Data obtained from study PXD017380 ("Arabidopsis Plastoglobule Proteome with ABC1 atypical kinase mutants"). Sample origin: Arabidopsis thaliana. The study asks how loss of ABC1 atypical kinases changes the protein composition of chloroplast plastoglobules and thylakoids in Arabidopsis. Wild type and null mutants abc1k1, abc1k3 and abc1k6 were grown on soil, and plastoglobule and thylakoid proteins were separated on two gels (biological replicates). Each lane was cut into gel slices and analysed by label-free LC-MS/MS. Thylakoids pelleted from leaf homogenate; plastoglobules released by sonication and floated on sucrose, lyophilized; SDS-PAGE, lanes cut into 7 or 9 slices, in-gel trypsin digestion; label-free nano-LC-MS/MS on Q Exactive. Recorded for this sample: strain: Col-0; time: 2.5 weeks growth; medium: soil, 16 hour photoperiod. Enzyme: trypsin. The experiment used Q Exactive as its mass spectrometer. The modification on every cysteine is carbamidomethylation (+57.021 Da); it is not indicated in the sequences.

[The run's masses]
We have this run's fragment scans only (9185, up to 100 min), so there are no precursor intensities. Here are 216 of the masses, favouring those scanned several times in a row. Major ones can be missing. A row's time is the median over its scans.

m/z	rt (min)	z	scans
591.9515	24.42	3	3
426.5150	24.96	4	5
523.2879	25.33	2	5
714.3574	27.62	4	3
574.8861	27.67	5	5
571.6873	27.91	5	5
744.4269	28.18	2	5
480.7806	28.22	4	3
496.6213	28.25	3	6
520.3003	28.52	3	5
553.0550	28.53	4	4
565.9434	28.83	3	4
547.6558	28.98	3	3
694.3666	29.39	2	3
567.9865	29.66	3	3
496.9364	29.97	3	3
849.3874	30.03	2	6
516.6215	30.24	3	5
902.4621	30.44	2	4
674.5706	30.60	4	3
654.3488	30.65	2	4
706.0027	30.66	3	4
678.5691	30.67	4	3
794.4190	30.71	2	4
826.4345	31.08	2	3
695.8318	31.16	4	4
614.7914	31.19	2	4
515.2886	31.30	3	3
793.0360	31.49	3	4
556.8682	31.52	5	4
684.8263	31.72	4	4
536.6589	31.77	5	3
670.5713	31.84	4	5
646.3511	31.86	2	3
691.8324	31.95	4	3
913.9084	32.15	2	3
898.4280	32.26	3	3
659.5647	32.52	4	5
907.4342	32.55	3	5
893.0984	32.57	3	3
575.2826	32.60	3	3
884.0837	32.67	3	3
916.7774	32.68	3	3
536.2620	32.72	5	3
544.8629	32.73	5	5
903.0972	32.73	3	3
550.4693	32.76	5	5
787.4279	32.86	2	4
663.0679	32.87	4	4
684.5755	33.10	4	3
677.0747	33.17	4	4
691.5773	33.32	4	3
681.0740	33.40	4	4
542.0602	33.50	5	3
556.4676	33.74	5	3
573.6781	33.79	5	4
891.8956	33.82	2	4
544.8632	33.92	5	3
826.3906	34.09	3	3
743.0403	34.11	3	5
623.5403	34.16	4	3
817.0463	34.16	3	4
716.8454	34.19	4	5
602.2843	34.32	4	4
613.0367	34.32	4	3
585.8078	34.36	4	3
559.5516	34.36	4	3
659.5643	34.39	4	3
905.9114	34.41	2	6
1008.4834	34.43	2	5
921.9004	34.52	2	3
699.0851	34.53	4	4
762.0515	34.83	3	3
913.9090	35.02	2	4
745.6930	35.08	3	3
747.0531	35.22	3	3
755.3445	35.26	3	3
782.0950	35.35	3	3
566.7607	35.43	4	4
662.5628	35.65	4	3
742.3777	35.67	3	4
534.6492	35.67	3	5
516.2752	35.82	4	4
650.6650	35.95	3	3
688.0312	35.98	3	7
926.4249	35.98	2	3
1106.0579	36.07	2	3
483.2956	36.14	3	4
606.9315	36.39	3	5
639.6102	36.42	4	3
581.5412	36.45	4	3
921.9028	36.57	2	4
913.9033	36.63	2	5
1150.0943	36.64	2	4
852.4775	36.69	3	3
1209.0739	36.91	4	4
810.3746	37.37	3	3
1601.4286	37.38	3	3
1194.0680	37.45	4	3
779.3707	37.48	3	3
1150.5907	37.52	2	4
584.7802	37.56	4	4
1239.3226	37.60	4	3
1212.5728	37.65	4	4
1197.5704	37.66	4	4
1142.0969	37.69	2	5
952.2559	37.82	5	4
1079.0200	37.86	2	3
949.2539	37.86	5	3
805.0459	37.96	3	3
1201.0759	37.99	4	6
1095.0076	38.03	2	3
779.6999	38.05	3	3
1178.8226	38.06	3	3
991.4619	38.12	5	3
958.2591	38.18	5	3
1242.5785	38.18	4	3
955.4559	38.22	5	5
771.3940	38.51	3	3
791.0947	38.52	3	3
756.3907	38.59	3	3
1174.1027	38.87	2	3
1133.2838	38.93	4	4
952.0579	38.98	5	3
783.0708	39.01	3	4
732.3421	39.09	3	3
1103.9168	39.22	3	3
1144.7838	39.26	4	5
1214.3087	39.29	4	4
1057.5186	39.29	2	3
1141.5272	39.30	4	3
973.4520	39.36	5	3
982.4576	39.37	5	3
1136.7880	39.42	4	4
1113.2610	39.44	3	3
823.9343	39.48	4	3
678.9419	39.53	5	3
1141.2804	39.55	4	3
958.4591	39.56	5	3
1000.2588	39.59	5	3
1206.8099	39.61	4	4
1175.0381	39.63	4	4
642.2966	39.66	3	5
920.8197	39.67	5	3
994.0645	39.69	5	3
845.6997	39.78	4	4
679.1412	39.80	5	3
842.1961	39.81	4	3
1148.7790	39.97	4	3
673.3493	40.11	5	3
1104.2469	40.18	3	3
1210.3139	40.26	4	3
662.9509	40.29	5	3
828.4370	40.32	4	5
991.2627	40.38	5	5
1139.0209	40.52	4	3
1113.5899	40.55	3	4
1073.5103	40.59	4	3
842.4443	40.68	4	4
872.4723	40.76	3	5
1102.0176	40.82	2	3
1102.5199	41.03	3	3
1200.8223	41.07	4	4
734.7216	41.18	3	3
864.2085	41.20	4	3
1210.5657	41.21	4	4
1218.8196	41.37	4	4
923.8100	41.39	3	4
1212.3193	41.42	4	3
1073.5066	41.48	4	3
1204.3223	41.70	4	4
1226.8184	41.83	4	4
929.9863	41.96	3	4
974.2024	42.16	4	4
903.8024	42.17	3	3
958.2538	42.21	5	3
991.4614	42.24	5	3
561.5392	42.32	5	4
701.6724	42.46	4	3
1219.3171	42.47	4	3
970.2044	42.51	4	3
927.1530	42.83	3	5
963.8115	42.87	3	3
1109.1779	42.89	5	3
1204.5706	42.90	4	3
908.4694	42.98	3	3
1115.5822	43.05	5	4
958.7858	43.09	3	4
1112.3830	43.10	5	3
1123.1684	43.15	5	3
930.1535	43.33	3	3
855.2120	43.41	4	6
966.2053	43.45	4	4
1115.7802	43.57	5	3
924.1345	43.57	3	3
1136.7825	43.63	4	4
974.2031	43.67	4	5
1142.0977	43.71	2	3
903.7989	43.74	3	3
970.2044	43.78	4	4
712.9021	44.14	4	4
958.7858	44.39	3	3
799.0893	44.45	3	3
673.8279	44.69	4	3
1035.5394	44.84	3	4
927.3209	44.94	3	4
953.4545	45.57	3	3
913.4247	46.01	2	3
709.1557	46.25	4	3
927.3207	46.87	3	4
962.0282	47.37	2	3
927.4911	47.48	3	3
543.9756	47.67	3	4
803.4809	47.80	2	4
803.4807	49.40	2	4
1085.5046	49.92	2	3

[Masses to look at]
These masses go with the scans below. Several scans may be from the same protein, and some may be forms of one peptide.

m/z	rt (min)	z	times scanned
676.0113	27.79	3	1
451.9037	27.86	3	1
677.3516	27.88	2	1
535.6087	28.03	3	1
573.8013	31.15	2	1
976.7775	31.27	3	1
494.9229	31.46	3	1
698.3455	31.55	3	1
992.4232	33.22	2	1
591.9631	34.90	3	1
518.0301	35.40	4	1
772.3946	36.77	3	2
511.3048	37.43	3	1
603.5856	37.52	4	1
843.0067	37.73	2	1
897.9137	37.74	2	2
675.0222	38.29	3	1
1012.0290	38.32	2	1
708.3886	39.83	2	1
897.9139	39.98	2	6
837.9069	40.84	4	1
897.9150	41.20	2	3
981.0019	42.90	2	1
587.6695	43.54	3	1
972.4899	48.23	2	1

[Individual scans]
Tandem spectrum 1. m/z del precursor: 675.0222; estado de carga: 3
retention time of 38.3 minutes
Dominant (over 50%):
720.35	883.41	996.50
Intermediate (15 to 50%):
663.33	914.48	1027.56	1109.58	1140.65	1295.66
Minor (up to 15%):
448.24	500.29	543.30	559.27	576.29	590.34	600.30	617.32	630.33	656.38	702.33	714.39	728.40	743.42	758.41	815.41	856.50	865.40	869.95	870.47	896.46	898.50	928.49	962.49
Fragment annotation: 448.24 (y3); 576.29 (y4); 663.33 (y5); 720.35 (y6); 883.41 (y7); 996.50 (y8); 1109.58 (y9); 1295.66 (y10); 869.95 (y14^2); 962.49 (y16^2); 600.30 (b6); 728.40 (b7); 914.48 (b8); 1027.56 (b9); 1140.65 (b10); 559.27 (y4-NH3); 702.33 (y6-H2O); 865.40 (y7-H2O); 896.46 (b8-H2O); 543.30 (internal-IDKW)
Rank 1: VGQSIDKWLLYGSQLCR
Confidence: firm
Other possibilities: none

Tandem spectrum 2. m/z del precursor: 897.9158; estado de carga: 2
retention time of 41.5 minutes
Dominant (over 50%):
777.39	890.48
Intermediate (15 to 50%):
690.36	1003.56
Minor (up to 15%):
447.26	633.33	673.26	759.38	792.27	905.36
Fragment annotation: 792.27 (y6); 905.36 (y7); 777.39 (b7); 890.48 (b8); 1003.56 (b9); 633.33 (b11^2); 759.38 (b7-H2O)
Rank 1: M(+15.99)ALSTEKLLDFSDT(+79.97)K
Confidence: speculative
Other possibilities: M(+15.99)ALSTEKLLDFS(+79.97)DTK, speculative
The site of the modification is ambiguous.

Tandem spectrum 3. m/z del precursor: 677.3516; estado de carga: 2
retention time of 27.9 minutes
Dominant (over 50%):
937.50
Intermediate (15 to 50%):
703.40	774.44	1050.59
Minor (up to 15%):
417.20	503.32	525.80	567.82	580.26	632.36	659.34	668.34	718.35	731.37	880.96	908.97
Fragment annotation: 503.32 (y4); 632.36 (y5); 703.40 (y6); 774.44 (y7); 937.50 (y8); 1050.59 (y9); 525.80 (y9^2); 417.20 (b4); 668.34 (p-H2O^2)
Rank 1: DSTLYAAEDLKK
Confidence: firm
Other possibilities: none

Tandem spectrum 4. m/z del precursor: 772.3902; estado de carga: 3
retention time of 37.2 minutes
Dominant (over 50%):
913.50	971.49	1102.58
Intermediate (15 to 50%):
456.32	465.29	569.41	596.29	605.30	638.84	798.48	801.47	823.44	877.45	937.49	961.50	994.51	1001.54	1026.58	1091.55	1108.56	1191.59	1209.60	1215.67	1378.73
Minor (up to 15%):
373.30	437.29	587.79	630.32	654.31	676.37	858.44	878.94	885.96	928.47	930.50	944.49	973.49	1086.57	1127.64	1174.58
Fragment annotation: 801.47 (y7); 930.50 (y8); 1001.54 (y9); 1102.58 (y10); 1215.67 (y11); 1378.73 (y12); 971.49 (y17^2)
Rank 1: SATISVDDFYLTAEGQAELRK selected as M+1
Confidence: good
Other possibilities: none

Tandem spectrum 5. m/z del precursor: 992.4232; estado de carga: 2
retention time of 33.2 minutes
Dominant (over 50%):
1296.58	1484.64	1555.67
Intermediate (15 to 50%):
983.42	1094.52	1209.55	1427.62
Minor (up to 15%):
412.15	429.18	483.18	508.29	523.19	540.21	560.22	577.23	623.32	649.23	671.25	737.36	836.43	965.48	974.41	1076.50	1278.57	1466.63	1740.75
Fragment annotation: 508.29 (y4); 623.32 (y5); 737.36 (y6); 836.43 (y7); 965.48 (y8); 1094.52 (y9); 1209.55 (y10); 1296.58 (y11); 1427.62 (y12); 1484.64 (y13); 1555.67 (y14); 1740.75 (y16); 429.18 (b4); 1076.50 (y9-H2O); 1278.57 (y11-H2O); 1466.63 (y13-H2O); 412.15 (b4-NH3); 483.18 (b5-NH3); 540.21 (b6-NH3); 671.25 (b7-NH3); 983.42 (p-H2O^2)
Rank 1: QDGQAGMSDEEVNDFVSR
Confidence: firm
Other possibilities: none

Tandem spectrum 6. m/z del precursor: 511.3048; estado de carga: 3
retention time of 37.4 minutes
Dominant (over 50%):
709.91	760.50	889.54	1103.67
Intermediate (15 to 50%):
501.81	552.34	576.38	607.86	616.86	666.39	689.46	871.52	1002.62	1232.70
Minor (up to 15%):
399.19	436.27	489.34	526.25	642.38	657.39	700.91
Fragment annotation: 489.34 (y4); 576.38 (y5); 689.46 (y6); 760.50 (y7); 889.54 (y8); 1002.62 (y9); 501.81 (y9^2); 1103.67 (y10); 552.34 (y10^2); 1232.70 (y11); 616.86 (y11^2); 666.39 (y12^2); 709.91 (y13^2); 871.52 (y8-H2O); 436.27 (y8-H2O^2); 607.86 (y11-H2O^2); 657.39 (y12-H2O^2); 700.91 (y13-H2O^2)
Rank 1: LSVETLEALSKLTK
Confidence: firm
Other possibilities: none

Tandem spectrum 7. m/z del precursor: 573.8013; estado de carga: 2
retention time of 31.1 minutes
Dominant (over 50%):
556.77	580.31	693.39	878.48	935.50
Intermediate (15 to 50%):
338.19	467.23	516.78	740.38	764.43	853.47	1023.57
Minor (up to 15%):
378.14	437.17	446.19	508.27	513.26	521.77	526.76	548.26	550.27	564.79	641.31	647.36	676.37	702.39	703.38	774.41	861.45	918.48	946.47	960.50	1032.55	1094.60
Fragment annotation: 467.23 (y3); 580.31 (y4); 693.39 (y5); 764.43 (y6); 878.48 (y7); 935.50 (y8); 1032.55 (y9); 516.78 (y9^2); 676.37 (y5-NH3); 338.19 (y5-H2O^2); 861.45 (y7-NH3); 918.48 (y8-NH3); 508.27 (y9-NH3^2); 550.27 (b6-NH3); 564.79 (p-H2O^2)
Rank 1: NPGNALLEYR
Confidence: firm
Other possibilities: none

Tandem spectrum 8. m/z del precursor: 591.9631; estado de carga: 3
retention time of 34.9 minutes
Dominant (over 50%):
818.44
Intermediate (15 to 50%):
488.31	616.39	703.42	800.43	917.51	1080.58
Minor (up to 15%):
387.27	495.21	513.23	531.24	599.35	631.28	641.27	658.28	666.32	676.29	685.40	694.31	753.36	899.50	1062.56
Fragment annotation: 387.27 (y3); 616.39 (y5); 703.42 (y6); 818.44 (y7); 917.51 (y8); 1080.58 (y9); 531.24 (b5); 694.31 (b6); 599.35 (y5-NH3); 685.40 (y6-H2O); 800.43 (y7-H2O); 899.50 (y8-H2O); 1062.56 (y9-H2O); 513.23 (b5-H2O); 676.29 (b6-H2O)
Rank 1: SLNDTYYVDSQTVLR
Confidence: firm
Other possibilities: none

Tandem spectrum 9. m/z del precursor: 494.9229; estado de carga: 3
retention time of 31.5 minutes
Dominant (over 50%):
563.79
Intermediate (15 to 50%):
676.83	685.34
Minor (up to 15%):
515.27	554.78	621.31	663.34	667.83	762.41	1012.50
Fragment annotation: 515.27 (y7^2); 563.79 (y8^2); 621.31 (y9^2); 685.34 (y10^2); 663.34 (y4-NH3); 762.41 (y5-NH3); 1012.50 (y7-NH3); 554.78 (y8-H2O^2); 676.83 (y10-NH3^2)
Rank 1: IQDPSYVYRWR
Confidence: good
Other possibilities: none

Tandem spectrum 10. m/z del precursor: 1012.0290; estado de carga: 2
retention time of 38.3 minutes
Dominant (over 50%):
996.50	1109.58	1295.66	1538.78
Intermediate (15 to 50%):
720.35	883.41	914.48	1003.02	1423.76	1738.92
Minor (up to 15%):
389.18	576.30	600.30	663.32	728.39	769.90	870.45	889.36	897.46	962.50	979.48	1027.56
The same neutral mass as scan 1, in a different charge state and at about the same time. Recurring here: that scan's b9, y5, y6, y7, y8, y9, y10 and y16^2.
Fragment annotation: 663.32 (y5); 720.35 (y6); 883.41 (y7); 996.50 (y8); 1109.58 (y9); 1295.66 (y10); 1423.76 (y11); 1538.78 (y12); 769.90 (y12^2); 1738.92 (y14); 962.50 (y16^2); 600.30 (b6); 728.39 (b7); 914.48 (b8); 1027.56 (b9); 979.48 (y8-NH3); 897.46 (b8-NH3); 1003.02 (p-H2O^2)
Rank 1: VGQSIDKWLLYGSQLCR
Confidence: firm
Other possibilities: none

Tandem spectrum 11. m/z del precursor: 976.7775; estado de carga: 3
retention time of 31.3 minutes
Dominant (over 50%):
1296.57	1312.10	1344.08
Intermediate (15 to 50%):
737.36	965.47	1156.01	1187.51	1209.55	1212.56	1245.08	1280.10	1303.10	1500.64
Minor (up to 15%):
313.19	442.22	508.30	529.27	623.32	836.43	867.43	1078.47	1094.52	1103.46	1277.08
Relative to scan 5, the neutral mass is about 944.48 Da heavier. Recurring here: scan 5's y4, y5, y6, y7, y8, y9, y10 and y11.
Fragment annotation: 508.30 (y4); 623.32 (y5); 737.36 (y6); 836.43 (y7); 965.47 (y8); 1094.52 (y9); 1209.55 (y10); 1296.57 (y11); 1500.64 (y13); 1078.47 (y19^2); 1187.51 (y21^2); 1344.08 (y24^2); 313.19 (b3); 529.27 (b9^2); 1312.10 (y24-CH4SO^2); 1212.56 (b11-NH3)
Rank 1: LQAEIAM(+15.99)RQDGQAGM(+15.99)SDEEVNDFVSR
Confidence: firm
Other possibilities: none

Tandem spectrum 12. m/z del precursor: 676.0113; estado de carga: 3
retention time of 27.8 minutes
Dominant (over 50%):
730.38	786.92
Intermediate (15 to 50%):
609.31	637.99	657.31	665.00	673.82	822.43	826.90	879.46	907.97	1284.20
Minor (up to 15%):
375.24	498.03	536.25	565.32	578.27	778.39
Fragment annotation: 609.31 (y11^2); 673.82 (y12^2); 730.38 (y13^2); 786.92 (y14^2); 822.43 (y15^2); 879.46 (y16^2); 907.97 (y17^2)
Rank 1: NPGNALLEYRGNAGSHDLK
Confidence: good
Other possibilities: none

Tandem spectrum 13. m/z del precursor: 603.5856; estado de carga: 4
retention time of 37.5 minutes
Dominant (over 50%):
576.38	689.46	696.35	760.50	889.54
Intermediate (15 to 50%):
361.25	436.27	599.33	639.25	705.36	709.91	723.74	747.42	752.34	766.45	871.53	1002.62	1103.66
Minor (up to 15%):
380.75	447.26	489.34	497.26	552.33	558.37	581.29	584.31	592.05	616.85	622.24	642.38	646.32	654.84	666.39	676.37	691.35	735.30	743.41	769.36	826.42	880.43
Relative to scan 6, this peptide measures about 879.42 Da heavier. The peaks in common include that scan's y7, y8, y9, y10, y10^2, y11^2, y12^2 and y13^2.
Fragment annotation: 361.25 (y3); 489.34 (y4); 576.38 (y5); 689.46 (y6); 760.50 (y7); 380.75 (y7^2); 889.54 (y8); 1002.62 (y9); 1103.66 (y10); 552.33 (y10^2); 616.85 (y11^2); 666.39 (y12^2); 709.91 (y13^2); 766.45 (y14^2); 723.74 (y20^3); 747.42 (y21^3); 639.25 (b7); 752.34 (b8); 880.43 (b9); 497.26 (b10^2); 654.84 (b13^2); 705.36 (b14^2); 826.42 (b16^2); 558.37 (y5-H2O); 871.53 (y8-H2O); 436.27 (y8-H2O^2); 735.30 (b8-NH3); 646.32 (b13-NH3^2); 696.35 (b14-H2O^2); 599.33 (p-NH3^4)
Rank 1: GNAGSHDLKLSVETLEALSKLTK
Confidence: firm
Other possibilities: none

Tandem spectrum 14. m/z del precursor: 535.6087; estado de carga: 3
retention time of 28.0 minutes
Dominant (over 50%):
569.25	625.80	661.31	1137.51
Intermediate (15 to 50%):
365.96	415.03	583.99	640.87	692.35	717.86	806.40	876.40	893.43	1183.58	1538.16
Fragment annotation: 692.35 (y6); 806.40 (y7); 893.43 (y8); 1137.51 (y10); 569.25 (y10^2); 625.80 (y11^2); 661.31 (y12^2); 717.86 (y13^2); 876.40 (y8-NH3)
Rank 1: GILAIDESNATCGKR
Confidence: firm
Other possibilities: none

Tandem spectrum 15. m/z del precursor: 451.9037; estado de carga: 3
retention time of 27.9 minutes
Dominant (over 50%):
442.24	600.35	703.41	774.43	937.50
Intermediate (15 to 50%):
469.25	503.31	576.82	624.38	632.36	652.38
The same neutral mass as scan 3, in a different charge state and at about the same time. Shared peaks include scan 3's y5, y6, y7 and y8.
Fragment annotation: 632.36 (y5); 703.41 (y6); 774.43 (y7); 937.50 (y8); 469.25 (y8^2)
Rank 1: DSTLYAAEDLKK
Confidence: good
Other possibilities: none

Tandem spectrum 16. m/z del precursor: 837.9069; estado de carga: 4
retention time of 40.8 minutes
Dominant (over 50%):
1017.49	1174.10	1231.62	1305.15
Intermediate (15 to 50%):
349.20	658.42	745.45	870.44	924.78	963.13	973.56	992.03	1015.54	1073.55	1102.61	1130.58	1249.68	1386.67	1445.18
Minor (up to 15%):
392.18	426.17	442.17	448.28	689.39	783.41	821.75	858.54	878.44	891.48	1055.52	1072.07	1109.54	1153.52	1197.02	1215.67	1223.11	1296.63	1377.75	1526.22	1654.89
Fragment annotation: 448.28 (y4); 658.42 (y6); 745.45 (y7); 858.54 (y8); 973.56 (y9); 1102.61 (y10); 1249.68 (y11); 1377.75 (y12); 689.39 (y12^2); 891.48 (y15^2); 992.03 (y17^2); 1073.55 (y18^2); 1130.58 (y19^2); 1174.10 (y20^2); 1231.62 (y21^2); 1305.15 (y22^2); 870.44 (y22^3); 1386.67 (y23^2); 924.78 (y23^3); 963.13 (y24^3); 1017.49 (y25^3); 1223.11 (y21-NH3^2); 1296.63 (y22-NH3^2); 392.18 (internal-IYD); 426.17 (internal-DYF)
Rank 1: NAIYDYFDSNYSNKFEKFEDLSPIVTTK
Confidence: firm
Other possibilities: none

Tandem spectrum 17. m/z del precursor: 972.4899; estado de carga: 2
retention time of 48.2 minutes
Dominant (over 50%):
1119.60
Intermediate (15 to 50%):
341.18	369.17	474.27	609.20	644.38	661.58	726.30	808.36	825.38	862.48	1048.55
Fragment annotation: 474.27 (y4); 644.38 (y6); 862.48 (y8); 1048.55 (y9); 1119.60 (y10); 369.17 (b4); 726.30 (b7); 825.38 (b8); 808.36 (b8-NH3); 341.18 (a4)
Rank 1: (-17.03)-QSGLENNVAWAFGLGLER
Confidence: good
Other possibilities: none

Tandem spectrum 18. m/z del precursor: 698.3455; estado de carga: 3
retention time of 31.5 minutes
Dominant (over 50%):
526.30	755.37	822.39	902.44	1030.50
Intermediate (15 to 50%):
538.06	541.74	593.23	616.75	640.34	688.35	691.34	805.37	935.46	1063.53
Fragment annotation: 526.30 (y5); 640.34 (y6); 755.37 (y7); 902.44 (y8); 1030.50 (y9); 691.34 (b6); 822.39 (b7); 935.46 (b8); 1063.53 (b9)
Rank 1: KTPNSYMLQQFDNPANPK
Confidence: good
Other possibilities: none

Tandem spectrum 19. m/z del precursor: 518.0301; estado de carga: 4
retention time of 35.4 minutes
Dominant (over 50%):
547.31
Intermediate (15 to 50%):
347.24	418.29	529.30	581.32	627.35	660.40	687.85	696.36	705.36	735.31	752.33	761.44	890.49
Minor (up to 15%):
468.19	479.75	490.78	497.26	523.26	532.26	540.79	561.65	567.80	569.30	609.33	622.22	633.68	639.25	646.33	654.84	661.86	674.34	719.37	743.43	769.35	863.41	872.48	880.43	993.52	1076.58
Relative to scan 13, this peptide measures about 342.22 Da lighter. The peaks in common include that scan's b7, b8, b9, b10^2, b13^2 and b14^2. Moved by the same mass: scan 13's y8 to 547.31 (y5 here), y9 to 660.40 (y6 here), y10 to 761.44 (y7 here).
Fragment annotation: 547.31 (y5); 660.40 (y6); 761.44 (y7); 890.49 (y8); 1076.58 (y10); 561.65 (y15^3); 639.25 (b7); 752.33 (b8); 880.43 (b9); 993.52 (b10); 497.26 (b10^2); 540.79 (b11^2); 654.84 (b13^2); 705.36 (b14^2); 529.30 (y5-H2O); 743.43 (y7-H2O); 872.48 (y8-H2O); 622.22 (b7-NH3); 735.31 (b8-NH3); 863.41 (b9-NH3); 532.26 (b11-NH3^2); 646.33 (b13-NH3^2); 696.36 (b14-H2O^2)
Rank 1: GNAGSHDLKLSVETLEALSK
Confidence: firm
Other possibilities: none

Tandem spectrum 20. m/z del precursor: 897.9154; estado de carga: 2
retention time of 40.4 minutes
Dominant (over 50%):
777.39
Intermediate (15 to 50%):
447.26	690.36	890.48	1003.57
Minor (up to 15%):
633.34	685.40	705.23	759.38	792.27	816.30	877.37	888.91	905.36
Fragment annotation: none made
Rank 1: no confident match

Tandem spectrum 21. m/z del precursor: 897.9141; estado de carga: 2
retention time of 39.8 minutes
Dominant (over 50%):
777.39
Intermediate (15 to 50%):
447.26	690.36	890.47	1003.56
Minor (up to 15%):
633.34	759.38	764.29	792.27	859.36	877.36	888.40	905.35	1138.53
Fragment annotation: none made
Rank 1: unknown

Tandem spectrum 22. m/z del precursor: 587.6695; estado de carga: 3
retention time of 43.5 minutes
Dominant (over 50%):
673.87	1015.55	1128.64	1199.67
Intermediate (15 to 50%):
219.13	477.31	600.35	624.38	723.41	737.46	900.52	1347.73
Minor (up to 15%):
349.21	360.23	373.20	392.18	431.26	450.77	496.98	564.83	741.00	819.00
Fragment annotation: 349.21 (y3); 477.31 (y4); 624.38 (y5); 737.46 (y6); 900.52 (y7); 450.77 (y7^2); 1015.55 (y8); 1128.64 (y9); 564.83 (y9^2); 1199.67 (y10); 600.35 (y10^2); 673.87 (y11^2); 723.41 (y12^2); 360.23 (y6-H2O^2); 392.18 (internal-LDY)
Rank 1: TTLVFALDYLFKTTK
Confidence: firm
Other possibilities: none

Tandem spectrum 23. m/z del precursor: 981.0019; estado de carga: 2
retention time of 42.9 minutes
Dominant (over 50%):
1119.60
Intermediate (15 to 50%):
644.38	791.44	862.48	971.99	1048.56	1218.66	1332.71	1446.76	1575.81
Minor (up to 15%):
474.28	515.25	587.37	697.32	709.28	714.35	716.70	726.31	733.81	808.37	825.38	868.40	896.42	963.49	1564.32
Compared with scan 17, this peptide measures about 17.02 Da heavier. Recurring here: scan 17's y6, y8, y9 and y10.
Fragment annotation: 644.38 (y6); 791.44 (y7); 862.48 (y8); 1048.56 (y9); 1119.60 (y10); 1218.66 (y11); 1332.71 (y12); 1446.76 (y13); 1575.81 (y14); 515.25 (b5); 726.31 (b7-NH3); 825.38 (b8-NH3); 896.42 (b9-NH3); 971.99 (p-H2O^2)
Rank 1: QSGLENNVAWAFGLGLER
Confidence: firm
Other possibilities: none

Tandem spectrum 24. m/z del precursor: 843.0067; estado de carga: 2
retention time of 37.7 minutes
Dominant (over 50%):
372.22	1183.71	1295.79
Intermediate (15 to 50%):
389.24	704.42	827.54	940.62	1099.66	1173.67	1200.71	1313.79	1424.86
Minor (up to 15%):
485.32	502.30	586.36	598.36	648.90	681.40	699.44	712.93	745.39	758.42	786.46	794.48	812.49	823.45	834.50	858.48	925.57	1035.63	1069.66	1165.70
Fragment annotation: 372.22 (y3); 485.32 (y4); 586.36 (y5); 699.44 (y6); 827.54 (y7); 940.62 (y8); 1069.66 (y9); 1183.71 (y10); 648.90 (y11^2); 1424.86 (y12); 712.93 (y12^2); 786.46 (y13^2); 502.30 (b4); 745.39 (b6); 858.48 (b7); 1099.66 (b9); 1200.71 (b10); 1313.79 (b11); 1165.70 (y10-H2O); 704.42 (y12-NH3^2); 1295.79 (b11-H2O); 834.50 (p-NH3^2)
Rank 1: LFQLNELKLTIPQK
Confidence: firm
Other possibilities: none

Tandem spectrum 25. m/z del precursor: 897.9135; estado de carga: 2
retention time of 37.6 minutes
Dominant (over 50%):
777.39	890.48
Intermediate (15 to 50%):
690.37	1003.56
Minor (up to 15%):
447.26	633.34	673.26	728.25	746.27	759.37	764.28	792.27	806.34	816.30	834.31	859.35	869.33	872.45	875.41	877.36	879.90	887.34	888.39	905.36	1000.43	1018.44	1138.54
Fragment annotation: none made
Rank 1: no peptide assigned

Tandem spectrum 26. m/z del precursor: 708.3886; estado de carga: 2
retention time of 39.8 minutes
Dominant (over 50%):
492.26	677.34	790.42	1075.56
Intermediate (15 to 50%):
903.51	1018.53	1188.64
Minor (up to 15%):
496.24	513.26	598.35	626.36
Fragment annotation: 492.26 (y4); 677.34 (y6); 790.42 (y7); 903.51 (y8); 1018.53 (y9); 1075.56 (y10); 1188.64 (y11); 496.24 (b5-NH3)
Rank 1: LNLGDLIGQPYGR
Confidence: firm
Other possibilities: none

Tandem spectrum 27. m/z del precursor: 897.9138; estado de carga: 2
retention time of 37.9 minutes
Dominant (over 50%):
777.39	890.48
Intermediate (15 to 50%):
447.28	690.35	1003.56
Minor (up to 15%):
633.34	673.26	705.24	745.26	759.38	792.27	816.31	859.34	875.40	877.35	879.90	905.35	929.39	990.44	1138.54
Fragment annotation: none made
Rank 1: none found

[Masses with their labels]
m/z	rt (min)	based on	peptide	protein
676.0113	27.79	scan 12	NPGNALLEYRGNAGSHDLK	GLYK
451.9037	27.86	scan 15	DSTLYAAEDLKK	At3g58140
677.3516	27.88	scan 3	DSTLYAAEDLKK	At3g58140
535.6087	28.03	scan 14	GILAIDESNATCGKR	FBA3
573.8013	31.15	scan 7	NPGNALLEYR	GLYK
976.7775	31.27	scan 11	LQAEIAM(+15.99)RQDGQAGM(+15.99)SDEEVNDFVSR	GLYK
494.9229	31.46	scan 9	IQDPSYVYRWR	GLYK
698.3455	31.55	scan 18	KTPNSYMLQQFDNPANPK	OASB
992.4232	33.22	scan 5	QDGQAGMSDEEVNDFVSR	GLYK
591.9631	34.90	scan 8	SLNDTYYVDSQTVLR	At3g58140
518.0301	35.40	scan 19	GNAGSHDLKLSVETLEALSK	GLYK
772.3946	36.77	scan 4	SATISVDDFYLTAEGQAELRK selected as M+1	GLYK
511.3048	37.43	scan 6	LSVETLEALSKLTK	GLYK
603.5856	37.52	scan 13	GNAGSHDLKLSVETLEALSKLTK	GLYK
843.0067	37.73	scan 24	LFQLNELKLTIPQK	GLYK
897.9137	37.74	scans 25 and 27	not assigned	-
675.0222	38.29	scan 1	VGQSIDKWLLYGSQLCR	GLYK
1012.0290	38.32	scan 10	VGQSIDKWLLYGSQLCR	GLYK
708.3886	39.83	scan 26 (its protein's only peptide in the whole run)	LNLGDLIGQPYGR	At1g60990 (rests on one peptide)
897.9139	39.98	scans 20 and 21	not assigned	-
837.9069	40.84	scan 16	NAIYDYFDSNYSNKFEKFEDLSPIVTTK	At3g58140
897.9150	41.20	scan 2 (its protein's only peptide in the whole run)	M(+15.99)ALSTEKLLDFSDT(+79.97)K (only a guess)	hypothetical protein (A0A7G2EQF8), if the peptide is right (rests on one peptide)
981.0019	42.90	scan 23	QSGLENNVAWAFGLGLER	At3g58140
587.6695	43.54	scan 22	TTLVFALDYLFKTTK	GLYK
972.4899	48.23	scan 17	(-17.03)-QSGLENNVAWAFGLGLER	At3g58140

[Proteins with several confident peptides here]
- Scans 1, 4, 5, 6, 7, 9, 10, 11, 12, 13, 19, 22 and 24: 12 peptides of D-glycerate 3-kinase, chloroplastic (GLYK, Q944I4). These scans cover residues 145-175, 222-236, 239-259, 261-293 and 380-416 of its 456 residues.
- Scans 3, 8, 15, 16, 17 and 23: 4 peptides of Phenylalanine--tRNA ligase, chloroplastic/mitochondrial (At3g58140, Q94K73). These scans cover residues 102-129, 145-159, 217-228 and 283-300 of its 429 residues.